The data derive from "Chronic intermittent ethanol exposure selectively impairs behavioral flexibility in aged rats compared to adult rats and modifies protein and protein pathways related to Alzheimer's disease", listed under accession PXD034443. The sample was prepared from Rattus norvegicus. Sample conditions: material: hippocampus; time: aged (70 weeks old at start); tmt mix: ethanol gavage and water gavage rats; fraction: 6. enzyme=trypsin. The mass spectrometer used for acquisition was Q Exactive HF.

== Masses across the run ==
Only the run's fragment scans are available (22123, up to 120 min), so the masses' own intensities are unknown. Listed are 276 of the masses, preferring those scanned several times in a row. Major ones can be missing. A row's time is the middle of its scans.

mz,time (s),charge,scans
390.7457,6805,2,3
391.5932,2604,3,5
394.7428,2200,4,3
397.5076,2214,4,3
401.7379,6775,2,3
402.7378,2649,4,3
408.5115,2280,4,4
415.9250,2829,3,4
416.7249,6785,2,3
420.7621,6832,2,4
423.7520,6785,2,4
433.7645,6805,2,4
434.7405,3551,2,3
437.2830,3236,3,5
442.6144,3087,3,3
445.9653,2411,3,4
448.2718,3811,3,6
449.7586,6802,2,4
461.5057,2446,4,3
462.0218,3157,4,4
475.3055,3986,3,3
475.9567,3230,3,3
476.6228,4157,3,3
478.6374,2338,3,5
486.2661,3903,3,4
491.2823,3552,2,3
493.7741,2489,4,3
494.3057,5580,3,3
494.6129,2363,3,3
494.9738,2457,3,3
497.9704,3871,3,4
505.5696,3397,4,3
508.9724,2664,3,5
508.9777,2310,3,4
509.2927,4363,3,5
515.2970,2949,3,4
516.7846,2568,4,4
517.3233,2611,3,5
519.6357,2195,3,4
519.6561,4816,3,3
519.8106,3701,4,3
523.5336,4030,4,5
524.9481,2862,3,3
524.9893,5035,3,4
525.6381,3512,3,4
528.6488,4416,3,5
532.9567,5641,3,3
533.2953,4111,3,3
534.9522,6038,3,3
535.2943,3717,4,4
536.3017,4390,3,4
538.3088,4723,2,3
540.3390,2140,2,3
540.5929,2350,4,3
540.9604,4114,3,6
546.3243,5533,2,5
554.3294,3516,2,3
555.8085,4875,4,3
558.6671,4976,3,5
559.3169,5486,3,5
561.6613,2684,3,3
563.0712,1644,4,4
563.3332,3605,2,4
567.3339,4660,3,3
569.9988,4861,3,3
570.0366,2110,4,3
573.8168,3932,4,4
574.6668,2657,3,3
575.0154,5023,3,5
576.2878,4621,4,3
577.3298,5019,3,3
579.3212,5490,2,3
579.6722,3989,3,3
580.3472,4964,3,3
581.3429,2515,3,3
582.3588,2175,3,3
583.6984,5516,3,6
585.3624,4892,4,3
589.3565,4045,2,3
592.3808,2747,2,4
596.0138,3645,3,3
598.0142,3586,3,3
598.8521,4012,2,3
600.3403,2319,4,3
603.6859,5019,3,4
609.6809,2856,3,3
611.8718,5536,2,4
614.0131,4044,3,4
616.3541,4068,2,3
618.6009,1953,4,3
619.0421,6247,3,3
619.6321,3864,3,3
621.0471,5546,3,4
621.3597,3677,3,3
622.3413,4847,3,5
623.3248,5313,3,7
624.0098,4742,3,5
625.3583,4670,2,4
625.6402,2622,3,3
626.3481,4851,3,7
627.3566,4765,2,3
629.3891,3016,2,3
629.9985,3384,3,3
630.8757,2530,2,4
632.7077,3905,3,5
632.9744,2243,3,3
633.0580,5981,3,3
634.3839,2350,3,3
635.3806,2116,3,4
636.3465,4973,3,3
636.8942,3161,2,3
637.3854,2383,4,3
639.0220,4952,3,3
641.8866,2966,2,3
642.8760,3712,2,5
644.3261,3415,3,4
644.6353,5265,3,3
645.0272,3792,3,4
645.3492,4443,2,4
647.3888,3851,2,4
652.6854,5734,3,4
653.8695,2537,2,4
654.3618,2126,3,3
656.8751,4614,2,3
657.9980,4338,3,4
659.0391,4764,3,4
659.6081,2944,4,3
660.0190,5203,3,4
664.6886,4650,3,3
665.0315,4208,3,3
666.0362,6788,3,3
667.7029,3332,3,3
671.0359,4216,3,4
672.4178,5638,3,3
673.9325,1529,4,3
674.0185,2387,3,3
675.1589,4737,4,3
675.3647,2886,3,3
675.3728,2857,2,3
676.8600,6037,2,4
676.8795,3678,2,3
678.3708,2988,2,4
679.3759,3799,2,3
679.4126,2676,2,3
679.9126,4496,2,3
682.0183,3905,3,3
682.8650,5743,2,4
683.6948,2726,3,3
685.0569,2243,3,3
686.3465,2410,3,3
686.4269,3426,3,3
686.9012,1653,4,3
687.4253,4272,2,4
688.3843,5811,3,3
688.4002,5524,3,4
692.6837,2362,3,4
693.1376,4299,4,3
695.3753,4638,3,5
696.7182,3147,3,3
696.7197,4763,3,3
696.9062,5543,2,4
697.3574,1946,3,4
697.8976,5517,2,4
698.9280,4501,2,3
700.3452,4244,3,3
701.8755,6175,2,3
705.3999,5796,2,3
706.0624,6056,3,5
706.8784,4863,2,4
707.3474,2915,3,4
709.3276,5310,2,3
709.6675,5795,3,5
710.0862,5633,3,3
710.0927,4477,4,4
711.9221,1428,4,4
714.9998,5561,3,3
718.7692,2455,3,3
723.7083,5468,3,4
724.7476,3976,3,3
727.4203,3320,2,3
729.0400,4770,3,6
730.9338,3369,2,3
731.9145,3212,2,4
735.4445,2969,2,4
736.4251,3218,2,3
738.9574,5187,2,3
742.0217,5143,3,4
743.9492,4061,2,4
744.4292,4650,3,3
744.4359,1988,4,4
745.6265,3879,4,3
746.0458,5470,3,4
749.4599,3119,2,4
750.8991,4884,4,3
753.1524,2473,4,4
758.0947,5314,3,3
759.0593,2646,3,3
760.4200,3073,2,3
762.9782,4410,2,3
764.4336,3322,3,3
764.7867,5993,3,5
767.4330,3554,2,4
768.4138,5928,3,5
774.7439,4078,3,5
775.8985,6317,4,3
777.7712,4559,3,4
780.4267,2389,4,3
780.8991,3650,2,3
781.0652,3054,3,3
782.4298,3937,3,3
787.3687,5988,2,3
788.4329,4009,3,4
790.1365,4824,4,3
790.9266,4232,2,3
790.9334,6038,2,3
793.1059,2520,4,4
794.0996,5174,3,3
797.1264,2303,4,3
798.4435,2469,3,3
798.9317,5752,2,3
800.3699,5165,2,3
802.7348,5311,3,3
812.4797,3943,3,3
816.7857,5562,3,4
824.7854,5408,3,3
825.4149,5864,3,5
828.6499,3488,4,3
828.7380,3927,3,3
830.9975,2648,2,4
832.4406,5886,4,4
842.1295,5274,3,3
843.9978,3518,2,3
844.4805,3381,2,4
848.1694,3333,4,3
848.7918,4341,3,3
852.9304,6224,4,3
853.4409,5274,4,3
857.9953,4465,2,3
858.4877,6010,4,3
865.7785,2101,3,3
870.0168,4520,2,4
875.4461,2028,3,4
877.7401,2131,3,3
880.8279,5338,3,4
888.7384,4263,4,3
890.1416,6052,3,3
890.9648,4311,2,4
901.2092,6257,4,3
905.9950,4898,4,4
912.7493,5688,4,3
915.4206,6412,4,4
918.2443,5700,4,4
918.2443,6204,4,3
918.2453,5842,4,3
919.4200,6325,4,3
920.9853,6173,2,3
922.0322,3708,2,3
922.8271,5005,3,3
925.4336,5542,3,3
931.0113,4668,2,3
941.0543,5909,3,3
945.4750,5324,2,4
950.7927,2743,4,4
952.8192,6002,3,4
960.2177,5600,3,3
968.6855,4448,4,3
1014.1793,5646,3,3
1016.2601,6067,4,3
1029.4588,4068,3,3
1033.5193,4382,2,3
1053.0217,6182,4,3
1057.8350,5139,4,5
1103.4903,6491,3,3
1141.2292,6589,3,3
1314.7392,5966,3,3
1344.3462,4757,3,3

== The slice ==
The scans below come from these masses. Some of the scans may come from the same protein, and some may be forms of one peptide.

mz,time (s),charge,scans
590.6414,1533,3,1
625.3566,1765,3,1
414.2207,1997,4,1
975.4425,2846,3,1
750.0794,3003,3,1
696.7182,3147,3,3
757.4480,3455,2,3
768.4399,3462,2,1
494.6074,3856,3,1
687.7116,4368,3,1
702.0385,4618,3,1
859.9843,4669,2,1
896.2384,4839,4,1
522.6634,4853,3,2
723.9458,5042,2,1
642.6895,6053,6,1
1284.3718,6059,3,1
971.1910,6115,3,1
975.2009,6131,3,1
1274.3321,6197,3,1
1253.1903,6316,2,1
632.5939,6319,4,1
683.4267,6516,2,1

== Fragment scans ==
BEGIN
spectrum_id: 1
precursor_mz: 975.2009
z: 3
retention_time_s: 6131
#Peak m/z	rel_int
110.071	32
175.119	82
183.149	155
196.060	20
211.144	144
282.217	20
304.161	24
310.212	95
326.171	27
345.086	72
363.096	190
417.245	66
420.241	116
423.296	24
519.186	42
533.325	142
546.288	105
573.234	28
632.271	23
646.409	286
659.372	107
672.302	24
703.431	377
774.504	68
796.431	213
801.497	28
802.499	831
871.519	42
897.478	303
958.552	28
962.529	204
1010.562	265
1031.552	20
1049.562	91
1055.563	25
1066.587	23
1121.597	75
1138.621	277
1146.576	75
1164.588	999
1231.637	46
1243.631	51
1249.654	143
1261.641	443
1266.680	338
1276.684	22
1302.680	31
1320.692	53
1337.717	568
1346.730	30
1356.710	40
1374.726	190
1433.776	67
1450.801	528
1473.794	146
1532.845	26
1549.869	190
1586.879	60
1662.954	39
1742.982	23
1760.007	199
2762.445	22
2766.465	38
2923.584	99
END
Sequences that fit:
* [TMTpro]-DILGVC[Carbamidomethyl]SDPLVLAQQLTHIELER	0.99
What each peak is:
* 110.071 = immonium H
* 175.119 = y1
* 183.149 = internal PL-CO
* 211.144 = internal PL
* 304.161 = y2
* 310.212 = internal PLV
* 326.171 = internal DPL
* 345.086 = internal C[Carbamidomethyl]SD-H2O
* 363.096 = internal C[Carbamidomethyl]SD
* 417.245 = y3
* 420.241 = b1
* 423.296 = internal PLVL
* 533.325 = b2
* 546.288 = y4
* 646.409 = b3
* 659.372 = y5
* 703.431 = b4
* 774.504 = a5
* 796.431 = y6
* 802.499 = b5
* 897.478 = y7
* 962.529 = b6
* 1010.562 = y8
* 1031.552 = b7-H2O
* 1049.562 = b7
* 1121.597 = y9-NH3
* 1138.621 = y9
* 1146.576 = b8-H2O
* 1164.588 = b8
* 1243.631 = b9-H2O
* 1249.654 = y10-NH3
* 1261.641 = b9
* 1266.680 = y10
* 1320.692 = y11-NH3
* 1337.717 = y11
* 1346.730 = a10
* 1356.710 = b10-H2O
* 1374.726 = b10
* 1433.776 = y12-NH3
* 1450.801 = y12
* 1473.794 = b11
* 1532.845 = y13-NH3
* 1549.869 = y13
* 1586.879 = b12
* 1662.954 = y14
* 1742.982 = y15-NH3
* 1760.007 = y15
* 2923.584 = precursor

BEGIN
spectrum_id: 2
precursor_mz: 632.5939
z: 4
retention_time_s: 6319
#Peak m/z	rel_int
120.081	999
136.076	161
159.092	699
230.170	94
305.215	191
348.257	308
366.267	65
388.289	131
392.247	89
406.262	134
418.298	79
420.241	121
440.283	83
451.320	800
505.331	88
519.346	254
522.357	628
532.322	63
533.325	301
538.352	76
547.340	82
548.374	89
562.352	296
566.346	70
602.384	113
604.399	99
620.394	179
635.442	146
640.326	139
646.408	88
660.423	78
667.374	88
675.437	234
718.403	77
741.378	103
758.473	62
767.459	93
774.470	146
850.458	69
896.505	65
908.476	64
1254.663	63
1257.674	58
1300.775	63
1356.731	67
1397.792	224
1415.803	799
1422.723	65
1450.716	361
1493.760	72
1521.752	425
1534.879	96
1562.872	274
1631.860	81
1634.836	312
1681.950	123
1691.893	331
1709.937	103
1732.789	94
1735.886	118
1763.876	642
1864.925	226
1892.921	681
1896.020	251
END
Sequences that fit:
* [TMTpro]-TITFEQFQEALEELAK[TMTpro], carrying a sodium ion in place of a proton (+21.982 Da) at an undetermined site	0.90
What each peak is:
* 120.081 = immonium F
* 305.215 = whole tag
* 406.262 = b1
* 451.320 = y1
* 505.331 = y2-NH3
* 519.346 = b2
* 522.357 = y2
* 602.384 = b3-H2O
* 620.394 = b3
* 635.442 = y3
* 767.459 = b4
* 896.505 = b5
* 1356.731 = y9
* 1422.723 = a9
* 1450.716 = b9
* 1493.760 = a10
* 1521.752 = b10
* 1631.860 = y11
* 1634.836 = b11
* 1735.886 = a12
* 1763.876 = b12
* 1864.925 = a13
* 1892.921 = b13

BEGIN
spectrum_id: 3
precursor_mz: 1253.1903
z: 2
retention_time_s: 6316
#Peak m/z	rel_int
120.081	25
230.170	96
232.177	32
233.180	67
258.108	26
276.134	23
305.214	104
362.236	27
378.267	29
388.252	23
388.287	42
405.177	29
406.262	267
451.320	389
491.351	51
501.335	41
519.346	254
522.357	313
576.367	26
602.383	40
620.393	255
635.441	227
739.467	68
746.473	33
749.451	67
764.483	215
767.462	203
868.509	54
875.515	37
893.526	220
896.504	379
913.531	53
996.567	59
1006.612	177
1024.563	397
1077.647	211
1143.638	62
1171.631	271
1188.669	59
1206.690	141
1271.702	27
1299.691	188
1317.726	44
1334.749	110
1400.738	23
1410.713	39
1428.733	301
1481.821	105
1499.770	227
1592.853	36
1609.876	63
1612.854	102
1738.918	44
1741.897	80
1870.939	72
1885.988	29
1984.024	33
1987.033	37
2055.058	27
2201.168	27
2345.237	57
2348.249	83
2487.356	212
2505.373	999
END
Compared with scan 2, the neutral mass is about 21.98 Da lighter. Shared peaks include scan 2's b1, b2, b3, b4, b5, y1, y2 and y3. Shifted by that mass: scan 2's b9 to 1428.733, b10 to 1499.770, b11 to 1612.854, b12 to 1741.897, b13 to 1870.939.
Sequences that fit:
* [TMTpro]-TITFEQFQEALEELAK[TMTpro]	0.99
What each peak is:
* 120.081 = immonium F
* 258.108 = internal EQ
* 276.134 = internal QF
* 305.214 = whole tag
* 378.267 = a1
* 405.177 = internal FEQ
* 406.262 = b1
* 451.320 = y1
* 491.351 = a2
* 501.335 = b2-H2O
* 519.346 = b2
* 522.357 = y2
* 602.383 = b3-H2O
* 620.393 = b3
* 635.441 = y3
* 739.467 = a4
* 746.473 = y4-H2O
* 749.451 = b4-H2O
* 764.483 = y4
* 767.462 = b4
* 868.509 = a5
* 875.515 = y5-H2O
* 893.526 = y5
* 896.504 = b5
* 996.567 = a6
* 1006.612 = y6
* 1024.563 = b6
* 1077.647 = y7
* 1143.638 = a7
* 1171.631 = b7
* 1188.669 = y8-H2O
* 1206.690 = y8
* 1271.702 = a8
* 1299.691 = b8
* 1317.726 = y9-NH3
* 1334.749 = y9
* 1400.738 = a9
* 1410.713 = b9-H2O
* 1428.733 = b9
* 1481.821 = y10
* 1499.770 = b10
* 1592.853 = y11-NH3
* 1609.876 = y11
* 1612.854 = b11
* 1738.918 = y12
* 1741.897 = b12
* 1870.939 = b13
* 1885.988 = y13
* 1984.024 = b14
* 1987.033 = y14
* 2055.058 = b15
* 2505.373 = precursor

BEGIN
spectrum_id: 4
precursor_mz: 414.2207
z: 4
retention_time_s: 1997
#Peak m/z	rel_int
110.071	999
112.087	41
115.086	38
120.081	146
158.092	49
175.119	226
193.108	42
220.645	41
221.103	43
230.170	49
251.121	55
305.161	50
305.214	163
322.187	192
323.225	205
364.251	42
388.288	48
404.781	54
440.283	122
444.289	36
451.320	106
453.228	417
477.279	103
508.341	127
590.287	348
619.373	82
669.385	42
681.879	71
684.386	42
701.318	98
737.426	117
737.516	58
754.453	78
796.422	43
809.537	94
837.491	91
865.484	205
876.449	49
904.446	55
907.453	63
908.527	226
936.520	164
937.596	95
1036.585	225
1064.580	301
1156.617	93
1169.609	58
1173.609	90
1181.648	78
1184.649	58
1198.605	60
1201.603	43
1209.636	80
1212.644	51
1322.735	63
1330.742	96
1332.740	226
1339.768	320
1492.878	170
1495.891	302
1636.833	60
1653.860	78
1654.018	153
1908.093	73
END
Sequences that fit:
* [TMTpro]-RFEQAQHMFR	0.99
What each peak is:
* 110.071 = immonium H
* 112.087 = immonium R-NH3
* 120.081 = immonium F
* 158.092 = y1-NH3
* 175.119 = y1
* 305.161 = y2-NH3
* 305.214 = whole tag
* 322.187 = y2
* 453.228 = y3
* 590.287 = y4
* 701.318 = y5-NH3
* 737.426 = b3
* 837.491 = a4
* 865.484 = b4
* 908.527 = a5
* 936.520 = b5
* 1036.585 = a6
* 1064.580 = b6
* 1653.860 = precursor

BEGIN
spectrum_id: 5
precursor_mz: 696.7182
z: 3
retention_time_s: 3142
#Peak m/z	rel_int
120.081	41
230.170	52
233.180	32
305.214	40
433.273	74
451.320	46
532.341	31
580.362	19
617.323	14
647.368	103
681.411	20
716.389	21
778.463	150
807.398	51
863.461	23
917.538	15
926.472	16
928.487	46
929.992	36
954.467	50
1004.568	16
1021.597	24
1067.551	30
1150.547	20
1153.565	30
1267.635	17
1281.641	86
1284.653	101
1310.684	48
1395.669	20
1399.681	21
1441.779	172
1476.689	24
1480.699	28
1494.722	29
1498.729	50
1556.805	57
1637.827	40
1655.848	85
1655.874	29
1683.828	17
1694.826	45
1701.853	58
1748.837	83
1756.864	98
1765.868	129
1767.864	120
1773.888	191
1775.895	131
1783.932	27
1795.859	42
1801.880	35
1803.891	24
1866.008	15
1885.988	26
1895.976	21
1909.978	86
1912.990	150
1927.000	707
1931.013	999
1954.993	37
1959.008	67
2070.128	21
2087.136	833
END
Sequences that fit:
* [TMTpro]-QVDC[Carbamidomethyl]FLSRPTEK[TMTpro]	0.99
What each peak is:
* 120.081 = immonium F
* 305.214 = whole tag
* 433.273 = b1
* 451.320 = y1
* 532.341 = b2
* 580.362 = y2
* 647.368 = b3
* 681.411 = y3
* 778.463 = y4
* 807.398 = b4
* 917.538 = y5-NH3
* 926.472 = a5
* 954.467 = b5
* 1004.568 = y6-NH3
* 1021.597 = y6
* 1067.551 = b6
* 1310.684 = b8
* 1441.779 = y9
* 1556.805 = y10
* 1637.827 = b11
* 1655.874 = y11

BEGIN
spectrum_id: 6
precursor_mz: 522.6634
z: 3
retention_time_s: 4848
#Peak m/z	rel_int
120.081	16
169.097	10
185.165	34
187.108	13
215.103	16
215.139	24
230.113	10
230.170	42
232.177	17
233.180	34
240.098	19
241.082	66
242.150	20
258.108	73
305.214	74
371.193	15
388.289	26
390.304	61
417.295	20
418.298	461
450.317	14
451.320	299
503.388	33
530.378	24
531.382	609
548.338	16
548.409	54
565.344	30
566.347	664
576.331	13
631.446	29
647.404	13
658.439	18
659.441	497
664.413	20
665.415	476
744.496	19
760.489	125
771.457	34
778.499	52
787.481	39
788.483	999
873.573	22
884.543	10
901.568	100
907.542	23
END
Sequences that fit:
* [TMTpro]-LIQEIVDK[TMTpro]	0.99
What each peak is:
* 187.108 = internal VD-CO
* 215.103 = internal VD
* 230.113 = internal QE-CO
* 240.098 = internal QE-H2O
* 242.150 = internal IQ
* 258.108 = internal QE
* 305.214 = whole tag
* 371.193 = internal IQE
* 390.304 = a1
* 418.298 = b1
* 451.320 = y1
* 503.388 = a2
* 531.382 = b2
* 548.338 = y2-H2O
* 566.347 = y2
* 631.446 = a3
* 647.404 = y3-H2O
* 659.441 = b3
* 665.415 = y3
* 760.489 = y4-H2O
* 771.457 = b4-NH3
* 778.499 = y4
* 788.483 = b4
* 873.573 = a5
* 884.543 = b5-NH3
* 901.568 = b5
* 907.542 = y5

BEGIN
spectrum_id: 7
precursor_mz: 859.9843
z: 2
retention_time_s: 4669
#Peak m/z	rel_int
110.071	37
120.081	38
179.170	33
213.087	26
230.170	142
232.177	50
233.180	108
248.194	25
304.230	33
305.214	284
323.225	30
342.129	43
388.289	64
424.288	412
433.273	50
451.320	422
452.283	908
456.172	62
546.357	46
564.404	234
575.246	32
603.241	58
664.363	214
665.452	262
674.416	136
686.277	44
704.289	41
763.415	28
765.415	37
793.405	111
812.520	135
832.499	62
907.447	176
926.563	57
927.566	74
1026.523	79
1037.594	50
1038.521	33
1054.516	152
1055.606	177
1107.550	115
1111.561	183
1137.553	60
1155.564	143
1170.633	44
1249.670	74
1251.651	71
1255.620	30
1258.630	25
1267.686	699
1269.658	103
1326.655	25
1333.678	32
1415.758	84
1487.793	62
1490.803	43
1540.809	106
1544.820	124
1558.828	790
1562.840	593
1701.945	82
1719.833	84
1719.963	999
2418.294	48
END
Sequences that fit:
* [TMTpro]-FPDENFTLK[TMTpro]	0.99
What each peak is:
* 120.081 = immonium F
* 213.087 = internal PD
* 305.214 = whole tag
* 342.129 = internal PDE
* 424.288 = a1
* 451.320 = y1
* 452.283 = b1
* 456.172 = internal PDEN
* 564.404 = y2
* 603.241 = internal PDENF
* 664.363 = b3
* 665.452 = y3
* 704.289 = internal PDENFT
* 765.415 = a4
* 793.405 = b4
* 812.520 = y4
* 907.447 = b5
* 926.563 = y5
* 1026.523 = a6
* 1037.594 = y6-H2O
* 1054.516 = b6
* 1055.606 = y6
* 1137.553 = b7-H2O
* 1155.564 = b7
* 1170.633 = y7
* 1249.670 = y8-H2O
* 1267.686 = y8

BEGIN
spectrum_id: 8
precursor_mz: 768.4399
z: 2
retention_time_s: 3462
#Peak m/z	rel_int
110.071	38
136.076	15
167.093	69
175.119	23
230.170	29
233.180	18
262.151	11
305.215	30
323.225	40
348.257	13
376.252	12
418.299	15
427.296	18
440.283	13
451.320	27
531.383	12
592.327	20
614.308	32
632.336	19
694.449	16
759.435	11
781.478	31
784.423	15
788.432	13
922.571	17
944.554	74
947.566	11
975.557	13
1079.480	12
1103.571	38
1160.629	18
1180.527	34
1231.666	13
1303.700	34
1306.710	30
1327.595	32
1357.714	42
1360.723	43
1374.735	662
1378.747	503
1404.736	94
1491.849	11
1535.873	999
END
Sequences that fit: no peptide assigned

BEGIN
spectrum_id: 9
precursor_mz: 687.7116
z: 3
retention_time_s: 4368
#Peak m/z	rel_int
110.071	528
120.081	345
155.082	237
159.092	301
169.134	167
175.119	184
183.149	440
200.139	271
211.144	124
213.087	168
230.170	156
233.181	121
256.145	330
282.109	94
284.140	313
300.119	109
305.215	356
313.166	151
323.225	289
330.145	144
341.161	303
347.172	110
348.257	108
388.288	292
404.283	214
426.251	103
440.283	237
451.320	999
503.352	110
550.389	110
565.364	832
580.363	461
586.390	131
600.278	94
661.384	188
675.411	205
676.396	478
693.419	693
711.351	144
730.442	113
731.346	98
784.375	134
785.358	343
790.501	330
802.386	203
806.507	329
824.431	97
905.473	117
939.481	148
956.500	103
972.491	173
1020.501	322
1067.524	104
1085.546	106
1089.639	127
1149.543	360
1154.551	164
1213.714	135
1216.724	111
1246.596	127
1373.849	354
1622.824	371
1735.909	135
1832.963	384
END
Sequences that fit:
* QFAAQANAIGPWIQNK[TMTpro]	0.99
What each peak is:
* 120.081 = immonium F
* 159.092 = immonium W
* 305.215 = whole tag
* 330.145 = b3-NH3
* 341.161 = internal GPW
* 347.172 = b3
* 451.320 = y1
* 565.364 = y2
* 600.278 = b6-NH3
* 675.411 = y3-H2O
* 676.396 = y3-NH3
* 693.419 = y3
* 731.346 = b7
* 784.375 = b8-H2O
* 785.358 = b8-NH3
* 802.386 = b8
* 806.507 = y4
* 972.491 = b10
* 1089.639 = y6

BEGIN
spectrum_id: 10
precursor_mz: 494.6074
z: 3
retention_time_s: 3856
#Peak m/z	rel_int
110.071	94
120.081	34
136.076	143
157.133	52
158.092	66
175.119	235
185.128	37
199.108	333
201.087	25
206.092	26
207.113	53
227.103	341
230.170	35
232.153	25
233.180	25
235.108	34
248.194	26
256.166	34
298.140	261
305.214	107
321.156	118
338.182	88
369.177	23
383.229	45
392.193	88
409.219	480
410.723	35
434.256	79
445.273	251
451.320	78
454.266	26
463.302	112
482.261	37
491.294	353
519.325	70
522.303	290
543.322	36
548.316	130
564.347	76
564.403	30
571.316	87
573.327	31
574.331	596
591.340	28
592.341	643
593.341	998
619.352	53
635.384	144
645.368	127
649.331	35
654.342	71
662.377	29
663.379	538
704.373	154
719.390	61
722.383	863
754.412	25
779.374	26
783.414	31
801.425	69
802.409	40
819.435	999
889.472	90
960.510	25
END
Sequences that fit:
* [TMTpro]-WTAPEAIAYR	0.99
What each peak is:
* 136.076 = immonium Y
* 157.133 = internal AI-CO
* 158.092 = y1-NH3
* 175.119 = y1
* 185.128 = internal AI
* 199.108 = internal PE-CO
* 201.087 = internal EA
* 207.113 = internal AY-CO
* 227.103 = internal PE
* 235.108 = internal AY
* 256.166 = internal AIA
* 298.140 = internal APE
* 305.214 = whole tag
* 321.156 = y2-NH3
* 338.182 = y2
* 369.177 = internal APEA
* 392.193 = y3-NH3
* 409.219 = y3
* 463.302 = a1
* 482.261 = internal PEAIA
* 491.294 = b1
* 522.303 = y4
* 564.347 = a2
* 574.331 = b2-H2O
* 592.341 = b2
* 593.341 = y5
* 635.384 = a3
* 645.368 = b3-H2O
* 663.379 = b3
* 704.373 = y6-H2O
* 722.383 = y6
* 801.425 = y7-H2O
* 802.409 = y7-NH3
* 819.435 = y7
* 889.472 = b5
* 960.510 = b6

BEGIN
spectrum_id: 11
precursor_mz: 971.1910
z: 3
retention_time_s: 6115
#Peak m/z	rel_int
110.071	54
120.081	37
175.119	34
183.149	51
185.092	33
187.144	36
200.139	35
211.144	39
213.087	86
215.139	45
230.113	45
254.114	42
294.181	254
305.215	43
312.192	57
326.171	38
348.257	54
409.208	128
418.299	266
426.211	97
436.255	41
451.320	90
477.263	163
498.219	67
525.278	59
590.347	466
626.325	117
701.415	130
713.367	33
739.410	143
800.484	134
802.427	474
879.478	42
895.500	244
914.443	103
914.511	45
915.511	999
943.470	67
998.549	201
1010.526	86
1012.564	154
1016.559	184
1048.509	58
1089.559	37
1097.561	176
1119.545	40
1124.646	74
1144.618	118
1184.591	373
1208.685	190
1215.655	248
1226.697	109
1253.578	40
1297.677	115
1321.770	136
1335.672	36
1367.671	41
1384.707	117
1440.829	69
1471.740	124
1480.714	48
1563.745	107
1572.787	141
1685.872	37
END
Sequences that fit:
* [TMTpro]-IPADVDPLTITSSLSSDGVLTVN[Ammonia-loss]GPR	0.70
What each peak is:
* 175.119 = y1
* 183.149 = internal PL-CO
* 185.092 = internal DP-CO
* 187.144 = internal LT-CO
* 211.144 = internal PL
* 213.087 = internal DP
* 215.139 = internal LT
* 254.114 = internal VN[Ammonia-loss]G
* 294.181 = internal PLT-H2O
* 305.215 = whole tag
* 312.192 = internal PLT
* 326.171 = internal DPL
* 418.299 = b1
* 426.211 = y4
* 498.219 = internal PADVD
* 525.278 = y5
* 626.325 = y6
* 701.415 = b4
* 739.410 = y7
* 800.484 = b5
* 895.500 = y9
* 915.511 = b6
* 1010.526 = y10
* 1012.564 = b7
* 1097.561 = y11
* 1184.591 = y12
* 1208.685 = b9-H2O
* 1226.697 = b9
* 1297.677 = y13
* 1321.770 = b10-H2O
* 1367.671 = y14-NH3
* 1384.707 = y14
* 1440.829 = b11
* 1471.740 = y15
* 1572.787 = y16
* 1685.872 = y17

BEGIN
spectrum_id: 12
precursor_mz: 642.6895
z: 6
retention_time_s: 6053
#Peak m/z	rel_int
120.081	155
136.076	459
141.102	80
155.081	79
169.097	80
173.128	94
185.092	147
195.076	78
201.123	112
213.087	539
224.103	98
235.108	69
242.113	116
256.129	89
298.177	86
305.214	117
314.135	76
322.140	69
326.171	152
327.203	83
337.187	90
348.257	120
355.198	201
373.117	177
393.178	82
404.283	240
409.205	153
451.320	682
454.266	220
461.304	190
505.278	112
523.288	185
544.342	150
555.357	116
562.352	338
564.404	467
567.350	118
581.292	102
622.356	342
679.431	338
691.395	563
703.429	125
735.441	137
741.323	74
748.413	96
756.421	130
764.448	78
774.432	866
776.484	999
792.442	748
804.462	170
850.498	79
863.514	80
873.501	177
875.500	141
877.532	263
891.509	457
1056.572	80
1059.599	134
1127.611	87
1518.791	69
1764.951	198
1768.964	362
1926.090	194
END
Sequences that fit:
* [TMTpro]-VGTETVPAPGSLVISAYAVC[Carbamidomethyl]PDITATVTPDLK[TMTpro]	0.90
What each peak is:
* 136.076 = immonium Y
* 141.102 = internal PA-CO
* 155.081 = internal PG
* 169.097 = internal PA
* 173.128 = internal TV-CO
* 185.092 = internal PD-CO
* 201.123 = internal TV
* 213.087 = internal PD
* 224.103 = internal PGS-H2O
* 235.108 = internal AY
* 242.113 = internal PGS
* 298.177 = internal TVP
* 305.214 = whole tag
* 314.135 = internal TPD
* 322.140 = internal SAY
* 326.171 = internal PDI
* 355.198 = internal PGSL
* 373.117 = internal C[Carbamidomethyl]PD
* 393.178 = internal SAYA
* 404.283 = b1
* 451.320 = y1
* 454.266 = internal PGSLV
* 461.304 = b2
* 523.288 = internal PAPGSL
* 544.342 = b3-H2O
* 562.352 = b3
* 564.404 = y2
* 567.350 = internal PGSLVI
* 679.431 = y3
* 691.395 = b4
* 764.448 = a5
* 774.432 = b5-H2O
* 776.484 = y4
* 792.442 = b5
* 863.514 = a6
* 873.501 = b6-H2O
* 877.532 = y5
* 891.509 = b6
* 1059.599 = b8

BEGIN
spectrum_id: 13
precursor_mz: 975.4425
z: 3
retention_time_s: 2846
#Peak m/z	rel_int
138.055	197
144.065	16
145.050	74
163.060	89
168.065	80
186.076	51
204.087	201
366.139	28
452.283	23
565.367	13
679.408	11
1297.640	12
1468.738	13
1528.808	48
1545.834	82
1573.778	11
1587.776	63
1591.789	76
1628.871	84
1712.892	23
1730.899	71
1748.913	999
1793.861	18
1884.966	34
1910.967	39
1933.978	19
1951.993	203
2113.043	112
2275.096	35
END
Sequences that fit:
* [TMTpro]-FINYN[Glycan:HexNAc2Hex6]QTVSR	0.90
What each peak is:
* 138.055 = ox HexNAc fragment
* 144.065 = ox HexNAc fragment
* 168.065 = ox HexNAc-2H2O
* 186.076 = ox HexNAc-H2O
* 204.087 = ox HexNAc
* 366.139 = ox HexHexNAc
* 452.283 = b1
* 565.367 = b2
* 679.408 = b3
* 1545.834 = Y0
* 1748.913 = Y1
* 1951.993 = Y2

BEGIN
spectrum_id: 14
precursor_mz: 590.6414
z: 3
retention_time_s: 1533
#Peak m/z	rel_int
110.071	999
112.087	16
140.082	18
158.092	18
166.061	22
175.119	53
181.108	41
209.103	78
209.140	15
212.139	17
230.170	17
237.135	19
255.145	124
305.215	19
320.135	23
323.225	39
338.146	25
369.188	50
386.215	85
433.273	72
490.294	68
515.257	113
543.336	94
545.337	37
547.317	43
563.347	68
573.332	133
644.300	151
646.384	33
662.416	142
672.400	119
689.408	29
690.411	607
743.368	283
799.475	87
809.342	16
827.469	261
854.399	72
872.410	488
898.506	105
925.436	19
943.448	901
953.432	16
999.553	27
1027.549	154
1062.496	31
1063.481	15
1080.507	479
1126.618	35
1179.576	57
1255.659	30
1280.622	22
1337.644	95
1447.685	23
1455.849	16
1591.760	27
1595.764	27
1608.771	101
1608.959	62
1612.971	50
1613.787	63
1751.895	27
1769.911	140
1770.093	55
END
Sequences that fit:
* [TMTpro]-QGTVHAEVEENPR	0.99
What each peak is:
* 110.071 = immonium H
* 112.087 = immonium R-NH3
* 158.092 = y1-NH3
* 175.119 = y1
* 181.108 = internal HA-CO
* 209.103 = internal HA
* 209.140 = internal VH-CO
* 237.135 = internal VH
* 255.145 = y2-NH3
* 305.215 = whole tag
* 320.135 = internal HAE-H2O
* 338.146 = internal HAE
* 369.188 = y3-NH3
* 386.215 = y3
* 433.273 = b1
* 490.294 = b2
* 515.257 = y4
* 563.347 = a3
* 573.332 = b3-H2O
* 644.300 = y5
* 662.416 = a4
* 672.400 = b4-H2O
* 690.411 = b4
* 743.368 = y6
* 799.475 = a5
* 827.469 = b5
* 854.399 = y7-H2O
* 872.410 = y7
* 898.506 = b6
* 925.436 = y8-H2O
* 943.448 = y8
* 999.553 = a7
* 1027.549 = b7
* 1062.496 = y9-H2O
* 1063.481 = y9-NH3
* 1080.507 = y9
* 1126.618 = b8
* 1179.576 = y10
* 1255.659 = b9
* 1280.622 = y11
* 1337.644 = y12
* 1769.911 = precursor

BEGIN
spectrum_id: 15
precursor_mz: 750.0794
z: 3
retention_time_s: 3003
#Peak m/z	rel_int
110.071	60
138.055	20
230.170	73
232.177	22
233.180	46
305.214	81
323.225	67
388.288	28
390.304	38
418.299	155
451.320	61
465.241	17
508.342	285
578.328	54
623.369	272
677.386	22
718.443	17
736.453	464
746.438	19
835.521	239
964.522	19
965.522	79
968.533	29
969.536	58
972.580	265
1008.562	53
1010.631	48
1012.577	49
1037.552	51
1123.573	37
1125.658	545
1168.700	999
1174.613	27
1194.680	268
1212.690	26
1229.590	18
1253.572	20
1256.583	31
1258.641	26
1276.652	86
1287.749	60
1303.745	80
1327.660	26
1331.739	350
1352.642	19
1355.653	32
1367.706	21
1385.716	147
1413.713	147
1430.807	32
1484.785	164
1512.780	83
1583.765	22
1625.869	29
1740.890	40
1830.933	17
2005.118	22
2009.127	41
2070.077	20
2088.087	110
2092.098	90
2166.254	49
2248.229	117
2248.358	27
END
Sequences that fit:
* [TMTpro]-LC[Carbamidomethyl]K[TMTpro]DC[Trioxidation]HVIDGK[TMTpro]	0.90
What each peak is:
* 110.071 = immonium H
* 305.214 = whole tag
* 390.304 = a1
* 418.299 = b1
* 451.320 = y1
* 508.342 = y2
* 578.328 = b2
* 623.369 = y3
* 718.443 = y4-H2O
* 736.453 = y4
* 835.521 = y5
* 972.580 = y6
* 1010.631 = b3
* 1123.573 = y7
* 1125.658 = b4
* 1258.641 = b5-H2O
* 1276.652 = b5
* 1385.716 = a6
* 1413.713 = b6
* 1484.785 = a7
* 1512.780 = b7
* 1625.869 = b8
* 1740.890 = b9
* 1830.933 = y10
* 2248.229 = precursor

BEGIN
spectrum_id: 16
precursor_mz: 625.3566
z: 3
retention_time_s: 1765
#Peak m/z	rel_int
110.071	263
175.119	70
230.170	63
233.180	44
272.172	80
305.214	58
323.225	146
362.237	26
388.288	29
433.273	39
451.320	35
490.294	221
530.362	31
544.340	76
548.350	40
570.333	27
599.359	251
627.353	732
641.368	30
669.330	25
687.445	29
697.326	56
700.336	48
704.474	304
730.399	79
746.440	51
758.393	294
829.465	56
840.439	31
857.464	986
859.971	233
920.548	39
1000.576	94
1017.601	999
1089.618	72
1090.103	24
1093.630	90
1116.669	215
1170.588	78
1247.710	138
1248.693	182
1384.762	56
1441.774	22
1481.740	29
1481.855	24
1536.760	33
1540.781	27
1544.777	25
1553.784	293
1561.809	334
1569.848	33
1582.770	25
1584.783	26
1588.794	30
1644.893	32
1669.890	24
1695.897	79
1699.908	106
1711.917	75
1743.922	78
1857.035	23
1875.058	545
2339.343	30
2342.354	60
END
Sequences that fit:
* [TMTpro]-GAGHMVPTDK[TMTpro]PR	0.99
What each peak is:
* 110.071 = immonium H
* 175.119 = y1
* 272.172 = y2
* 305.214 = whole tag
* 362.237 = b1
* 433.273 = b2
* 490.294 = b3
* 530.362 = internal K[TMTpro]P
* 599.359 = a4
* 627.353 = b4
* 687.445 = y3-NH3
* 704.474 = y3
* 730.399 = a5
* 746.440 = internal PTDK[TMTpro]
* 758.393 = b5
* 829.465 = a6
* 857.464 = b6
* 920.548 = y5
* 1000.576 = y6-NH3
* 1017.601 = y6
* 1116.669 = y7
* 1170.588 = b9
* 1247.710 = y8
* 1384.762 = y9

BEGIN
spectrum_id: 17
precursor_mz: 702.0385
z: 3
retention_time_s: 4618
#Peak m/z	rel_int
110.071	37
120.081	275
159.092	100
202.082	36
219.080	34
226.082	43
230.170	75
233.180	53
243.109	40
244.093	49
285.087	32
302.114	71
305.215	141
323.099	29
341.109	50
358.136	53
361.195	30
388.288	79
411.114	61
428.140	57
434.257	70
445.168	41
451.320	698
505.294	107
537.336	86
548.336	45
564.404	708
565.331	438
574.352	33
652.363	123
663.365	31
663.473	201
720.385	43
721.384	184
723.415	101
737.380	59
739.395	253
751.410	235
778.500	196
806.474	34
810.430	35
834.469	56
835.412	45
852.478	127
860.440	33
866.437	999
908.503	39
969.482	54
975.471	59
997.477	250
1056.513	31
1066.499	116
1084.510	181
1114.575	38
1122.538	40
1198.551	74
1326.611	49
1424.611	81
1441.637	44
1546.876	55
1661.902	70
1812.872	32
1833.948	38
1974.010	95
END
Sequences that fit:
* [TMTpro]-PYWDMSNQDVIK[TMTpro]	0.99
What each peak is:
* 159.092 = immonium W
* 202.082 = internal SN
* 219.080 = internal MS
* 243.109 = internal NQ
* 244.093 = internal QD
* 302.114 = internal WD
* 305.215 = whole tag
* 358.136 = internal NQD
* 445.168 = internal SNQD
* 451.320 = y1
* 537.336 = a2
* 564.404 = y2
* 565.331 = b2
* 663.473 = y3
* 723.415 = a3
* 751.410 = b3
* 778.500 = y4
* 866.437 = b4
* 969.482 = a5
* 997.477 = b5
* 1056.513 = a6
* 1066.499 = b6-H2O
* 1084.510 = b6
* 1198.551 = b7
* 1326.611 = b8
* 1424.611 = b9-NH3
* 1441.637 = b9

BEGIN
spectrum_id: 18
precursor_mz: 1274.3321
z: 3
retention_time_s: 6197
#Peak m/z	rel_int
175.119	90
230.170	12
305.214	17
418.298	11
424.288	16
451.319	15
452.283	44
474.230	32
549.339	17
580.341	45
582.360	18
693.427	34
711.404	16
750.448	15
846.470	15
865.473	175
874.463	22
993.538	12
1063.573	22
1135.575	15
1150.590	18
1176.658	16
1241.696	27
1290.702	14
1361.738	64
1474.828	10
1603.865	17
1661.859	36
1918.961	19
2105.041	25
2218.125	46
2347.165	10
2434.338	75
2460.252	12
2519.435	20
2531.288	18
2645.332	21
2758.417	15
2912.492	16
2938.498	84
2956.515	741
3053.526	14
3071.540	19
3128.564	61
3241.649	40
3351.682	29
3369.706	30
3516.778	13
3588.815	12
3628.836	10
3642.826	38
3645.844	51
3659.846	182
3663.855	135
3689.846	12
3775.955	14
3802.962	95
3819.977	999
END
Sequences that fit:
* [TMTpro]-FQLGDPTLNALEIWGAEYQESNALLLRPSDR	0.99
What each peak is:
* 175.119 = y1
* 305.214 = whole tag
* 424.288 = a1
* 452.283 = b1
* 474.230 = y4
* 580.341 = b2
* 693.427 = b3
* 750.448 = b4
* 865.473 = b5
* 1063.573 = b7
* 1176.658 = b8
* 1241.696 = y11
* 1290.702 = b9
* 1361.738 = b10
* 1474.828 = b11
* 1603.865 = b12
* 1661.859 = y14
* 1918.961 = y17
* 2105.041 = y18
* 2218.125 = y19
* 2347.165 = y20
* 2460.252 = y21
* 2531.288 = y22
* 2645.332 = y23
* 2758.417 = y24
* 2938.498 = y26-H2O
* 2956.515 = y26
* 3053.526 = y27-H2O
* 3071.540 = y27
* 3128.564 = y28
* 3241.649 = y29
* 3351.682 = y30-H2O
* 3369.706 = y30
* 3628.836 = b30-H2O

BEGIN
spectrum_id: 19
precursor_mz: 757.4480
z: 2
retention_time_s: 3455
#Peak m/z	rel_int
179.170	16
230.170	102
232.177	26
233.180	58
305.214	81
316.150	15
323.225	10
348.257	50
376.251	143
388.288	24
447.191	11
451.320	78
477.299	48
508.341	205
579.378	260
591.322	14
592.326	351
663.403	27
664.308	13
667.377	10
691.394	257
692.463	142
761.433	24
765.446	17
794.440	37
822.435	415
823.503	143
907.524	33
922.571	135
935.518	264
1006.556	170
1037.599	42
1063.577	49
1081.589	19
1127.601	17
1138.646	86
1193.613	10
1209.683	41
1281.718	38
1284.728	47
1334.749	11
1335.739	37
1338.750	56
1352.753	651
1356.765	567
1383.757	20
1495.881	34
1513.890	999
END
Sequences that fit:
* [TMTpro]-ATDVMIAGK[TMTpro]	0.99
What each peak is:
* 305.214 = whole tag
* 316.150 = internal TDV
* 348.257 = a1
* 376.251 = b1
* 447.191 = internal TDVM
* 451.320 = y1
* 477.299 = b2
* 508.341 = y2
* 579.378 = y3
* 592.326 = b3
* 663.403 = a4
* 691.394 = b4
* 692.463 = y4
* 794.440 = a5
* 822.435 = b5
* 823.503 = y5
* 907.524 = a6
* 922.571 = y6
* 935.518 = b6
* 1006.556 = b7
* 1037.599 = y7
* 1063.577 = b8
* 1138.646 = y8
* 1513.890 = precursor

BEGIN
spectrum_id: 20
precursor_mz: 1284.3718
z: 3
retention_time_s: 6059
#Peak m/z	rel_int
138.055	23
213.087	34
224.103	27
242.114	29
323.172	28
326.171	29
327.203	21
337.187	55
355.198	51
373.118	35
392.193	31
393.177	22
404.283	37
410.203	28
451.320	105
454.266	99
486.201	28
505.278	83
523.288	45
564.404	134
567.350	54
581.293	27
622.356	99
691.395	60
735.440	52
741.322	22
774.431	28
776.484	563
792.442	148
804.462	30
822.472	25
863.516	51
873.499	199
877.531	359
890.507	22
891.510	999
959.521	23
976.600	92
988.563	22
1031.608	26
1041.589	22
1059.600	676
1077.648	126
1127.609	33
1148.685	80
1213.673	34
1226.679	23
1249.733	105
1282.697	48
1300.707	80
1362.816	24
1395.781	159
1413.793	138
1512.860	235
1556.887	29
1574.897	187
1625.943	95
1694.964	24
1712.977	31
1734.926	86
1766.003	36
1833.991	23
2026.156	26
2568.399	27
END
The same neutral mass as scan 12, at another charge and at about the same time. Recurring here: that scan's b4, b5, b6, b8, y1, y2, y4 and y5.
Sequences that fit:
* [TMTpro]-VGTETVPAPGSLVISAYAVC[Carbamidomethyl]PDITATVTPDLK[TMTpro]	0.99
What each peak is:
* 213.087 = internal PD
* 224.103 = internal PGS-H2O
* 242.114 = internal PGS
* 323.172 = internal PAPG
* 326.171 = internal PDI
* 355.198 = internal PGSL
* 373.118 = internal C[Carbamidomethyl]PD
* 393.177 = internal SAYA
* 404.283 = b1
* 410.203 = internal PAPGS
* 451.320 = y1
* 454.266 = internal PGSLV
* 486.201 = internal C[Carbamidomethyl]PDI
* 523.288 = internal PAPGSL
* 564.404 = y2
* 567.350 = internal PGSLVI
* 691.395 = b4
* 774.431 = b5-H2O
* 776.484 = y4
* 792.442 = b5
* 863.516 = a6
* 873.499 = b6-H2O
* 877.531 = y5
* 891.510 = b6
* 976.600 = y6
* 988.563 = b7
* 1031.608 = a8
* 1041.589 = b8-H2O
* 1059.600 = b8
* 1077.648 = y7
* 1148.685 = y8
* 1213.673 = b10
* 1249.733 = y9
* 1282.697 = b11-H2O
* 1300.707 = b11
* 1362.816 = y10
* 1395.781 = b12-H2O
* 1413.793 = b12
* 1512.860 = b13
* 1556.887 = y12-H2O
* 1574.897 = y12
* 1625.943 = b14
* 1694.964 = b15-H2O
* 1712.977 = b15
* 1734.926 = y13
* 1766.003 = b16-H2O
* 1833.991 = y14

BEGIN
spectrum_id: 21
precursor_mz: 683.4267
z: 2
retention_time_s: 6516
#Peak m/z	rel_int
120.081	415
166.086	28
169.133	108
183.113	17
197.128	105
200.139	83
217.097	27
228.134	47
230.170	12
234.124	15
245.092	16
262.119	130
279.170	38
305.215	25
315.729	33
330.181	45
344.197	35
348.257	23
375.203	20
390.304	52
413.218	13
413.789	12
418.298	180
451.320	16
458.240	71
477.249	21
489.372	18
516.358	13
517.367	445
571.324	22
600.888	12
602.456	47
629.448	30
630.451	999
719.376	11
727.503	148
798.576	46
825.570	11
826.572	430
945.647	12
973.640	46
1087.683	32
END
Sequences that fit:
* [TMTpro]-IVIPVFNLF	0.99
What each peak is:
* 120.081 = immonium F
* 166.086 = y1
* 169.133 = internal PV-CO
* 197.128 = internal PV
* 200.139 = internal NL-CO
* 228.134 = internal NL
* 234.124 = internal FN-CO
* 262.119 = internal FN
* 279.170 = y2
* 305.215 = whole tag
* 344.197 = internal PVF
* 375.203 = y3-H2O
* 390.304 = a1
* 418.298 = b1
* 458.240 = internal PVFN
* 489.372 = a2
* 517.367 = b2
* 571.324 = internal PVFNL
* 602.456 = a3
* 630.451 = b3
* 719.376 = y6-NH3
* 727.503 = b4
* 798.576 = a5
* 826.572 = b5
* 945.647 = a6
* 973.640 = b6
* 1087.683 = b7

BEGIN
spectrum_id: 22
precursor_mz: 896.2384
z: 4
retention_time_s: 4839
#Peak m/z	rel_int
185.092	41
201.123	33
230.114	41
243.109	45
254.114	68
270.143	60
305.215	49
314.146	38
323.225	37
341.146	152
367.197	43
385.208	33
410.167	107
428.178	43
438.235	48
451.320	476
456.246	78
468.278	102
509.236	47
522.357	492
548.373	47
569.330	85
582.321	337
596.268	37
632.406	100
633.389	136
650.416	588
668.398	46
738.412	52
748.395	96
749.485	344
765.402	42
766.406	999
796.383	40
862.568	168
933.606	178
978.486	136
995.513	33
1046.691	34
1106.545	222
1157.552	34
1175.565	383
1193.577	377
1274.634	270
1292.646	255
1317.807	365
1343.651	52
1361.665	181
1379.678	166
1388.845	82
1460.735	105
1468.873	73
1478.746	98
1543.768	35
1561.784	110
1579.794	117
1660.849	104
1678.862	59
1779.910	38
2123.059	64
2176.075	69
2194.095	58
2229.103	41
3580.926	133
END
Sequences that fit:
* [TMTpro]-YNPSPDQSVSVTVTTNQAAPSSIALVQAK[TMTpro]	0.99
What each peak is:
* 185.092 = internal PS
* 201.123 = internal VT
* 243.109 = internal NQ
* 305.215 = whole tag
* 314.146 = internal NQA
* 341.146 = internal PDQ
* 385.208 = internal PSSI
* 428.178 = internal SPDQ
* 451.320 = y1
* 456.246 = internal PSSIA
* 468.278 = b1
* 522.357 = y2
* 569.330 = internal PSSIAL
* 582.321 = b2
* 632.406 = y3-H2O
* 633.389 = y3-NH3
* 650.416 = y3
* 738.412 = a4
* 748.395 = b4-H2O
* 749.485 = y4
* 766.406 = b4
* 862.568 = y5
* 933.606 = y6
* 978.486 = b6
* 1046.691 = y7
* 1106.545 = b7
* 1175.565 = b8-H2O
* 1193.577 = b8
* 1274.634 = b9-H2O
* 1292.646 = b9
* 1317.807 = y10
* 1361.665 = b10-H2O
* 1379.678 = b10
* 1388.845 = y11
* 1460.735 = b11-H2O
* 1478.746 = b11
* 1561.784 = b12-H2O
* 1579.794 = b12
* 1660.849 = b13-H2O
* 1678.862 = b13
* 1779.910 = b14
* 2123.059 = b17
* 2176.075 = b18-H2O
* 2194.095 = b18

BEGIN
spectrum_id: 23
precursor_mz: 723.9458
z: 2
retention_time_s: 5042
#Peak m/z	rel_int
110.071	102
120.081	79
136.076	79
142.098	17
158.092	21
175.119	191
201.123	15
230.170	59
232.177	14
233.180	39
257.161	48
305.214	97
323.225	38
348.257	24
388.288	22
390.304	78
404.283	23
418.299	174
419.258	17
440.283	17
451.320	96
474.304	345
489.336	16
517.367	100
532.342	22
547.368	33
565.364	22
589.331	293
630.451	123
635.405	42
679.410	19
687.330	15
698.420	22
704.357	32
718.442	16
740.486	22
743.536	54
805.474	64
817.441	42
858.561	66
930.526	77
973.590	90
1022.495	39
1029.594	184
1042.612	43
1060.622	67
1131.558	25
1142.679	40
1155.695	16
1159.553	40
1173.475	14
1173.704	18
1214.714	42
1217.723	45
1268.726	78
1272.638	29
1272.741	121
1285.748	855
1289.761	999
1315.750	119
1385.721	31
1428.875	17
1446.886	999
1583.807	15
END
Sequences that fit:
* [TMTpro]-IVLIDDSIVR	0.99
What each peak is:
* 158.092 = y1-NH3
* 175.119 = y1
* 257.161 = y2-NH3
* 305.214 = whole tag
* 390.304 = a1
* 418.299 = b1
* 474.304 = y4
* 517.367 = b2
* 589.331 = y5
* 630.451 = b3
* 687.330 = y6-NH3
* 704.357 = y6
* 743.536 = b4
* 817.441 = y7
* 858.561 = b5
* 930.526 = y8
* 973.590 = b6
* 1029.594 = y9
* 1042.612 = b7-H2O
* 1060.622 = b7
* 1155.695 = b8-H2O
* 1173.704 = b8
* 1446.886 = precursor

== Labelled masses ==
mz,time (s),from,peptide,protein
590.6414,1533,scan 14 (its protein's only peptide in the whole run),[TMTpro]-QGTVHAEVEENPR,Timm21 (rests on one peptide)
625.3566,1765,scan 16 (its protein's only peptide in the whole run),[TMTpro]-GAGHMVPTDK[TMTpro]PR,Ctsa (rests on one peptide)
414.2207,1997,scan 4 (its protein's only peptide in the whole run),[TMTpro]-RFEQAQHMFR,Pard3 (rests on one peptide)
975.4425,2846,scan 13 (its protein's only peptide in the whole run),[TMTpro]-FINYN[Glycan:HexNAc2Hex6]QTVSR,Emc1 (rests on one peptide)
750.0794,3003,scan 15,[TMTpro]-LC[Carbamidomethyl]K[TMTpro]DC[Trioxidation]HVIDGK[TMTpro],Tppp
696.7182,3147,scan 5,[TMTpro]-QVDC[Carbamidomethyl]FLSRPTEK[TMTpro],Gja1
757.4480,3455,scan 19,[TMTpro]-ATDVMIAGK[TMTpro],Ahcy
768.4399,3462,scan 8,unlabelled,-
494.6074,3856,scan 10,[TMTpro]-WTAPEAIAYR,Epha4 (or a close relative)
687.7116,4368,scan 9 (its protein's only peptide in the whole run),QFAAQANAIGPWIQNK[TMTpro],Actn2 (rests on one peptide)
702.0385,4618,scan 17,[TMTpro]-PYWDMSNQDVIK[TMTpro],Epha4
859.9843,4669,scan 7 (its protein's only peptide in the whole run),[TMTpro]-FPDENFTLK[TMTpro],Ppif (rests on one peptide)
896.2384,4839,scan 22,[TMTpro]-YNPSPDQSVSVTVTTNQAAPSSIALVQAK[TMTpro],Epha4
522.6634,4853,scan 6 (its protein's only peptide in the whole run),[TMTpro]-LIQEIVDK[TMTpro],Fmr1 (rests on one peptide)
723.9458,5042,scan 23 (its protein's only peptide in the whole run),[TMTpro]-IVLIDDSIVR,Ppat (rests on one peptide)
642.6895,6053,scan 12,[TMTpro]-VGTETVPAPGSLVISAYAVC[Carbamidomethyl]PDITATVTPDLK[TMTpro],Pfas
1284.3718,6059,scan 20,[TMTpro]-VGTETVPAPGSLVISAYAVC[Carbamidomethyl]PDITATVTPDLK[TMTpro],Pfas
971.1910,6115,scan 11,[TMTpro]-IPADVDPLTITSSLSSDGVLTVN[Ammonia-loss]GPR (uncertain),"Cryab, if the peptide is right"
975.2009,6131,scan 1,[TMTpro]-DILGVC[Carbamidomethyl]SDPLVLAQQLTHIELER,Rasgef1a
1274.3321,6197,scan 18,[TMTpro]-FQLGDPTLNALEIWGAEYQESNALLLRPSDR,Pfas
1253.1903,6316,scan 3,[TMTpro]-TITFEQFQEALEELAK[TMTpro],Tppp
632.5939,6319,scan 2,"[TMTpro]-TITFEQFQEALEELAK[TMTpro] and a sodium ion in place of a proton (+21.982 Da), position not fixed by the fragments",Tppp
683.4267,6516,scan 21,[TMTpro]-IVIPVFNLF,Rasgef1a

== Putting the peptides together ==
- Scans 1 and 21: 2 peptides of RasGEF domain family, member 1A (Rasgef1a, A0ABK0LHK1). These scans cover residues 290-312 and 460-468 of its 564 residues.
- Scans 2, 3 and 15: 2 peptides of Tubulin polymerization-promoting protein (Tppp, D3ZQL7). These scans cover residues 78-88 and 109-124 of its 218 residues.
- Scans 10, 17 and 22: 3 peptides of receptor protein-tyrosine kinase (Epha4, D3ZZK3). These scans cover residues 422-450, 790-799 and 824-835 of its 986 residues. 1 of the peptides could also come from a close relative.
- Scans 12, 18 and 20: 2 peptides of Phosphoribosylformylglycinamidine synthase (Pfas, D4AB17). These scans cover residues 542-572 and 811-842 of its 1337 residues.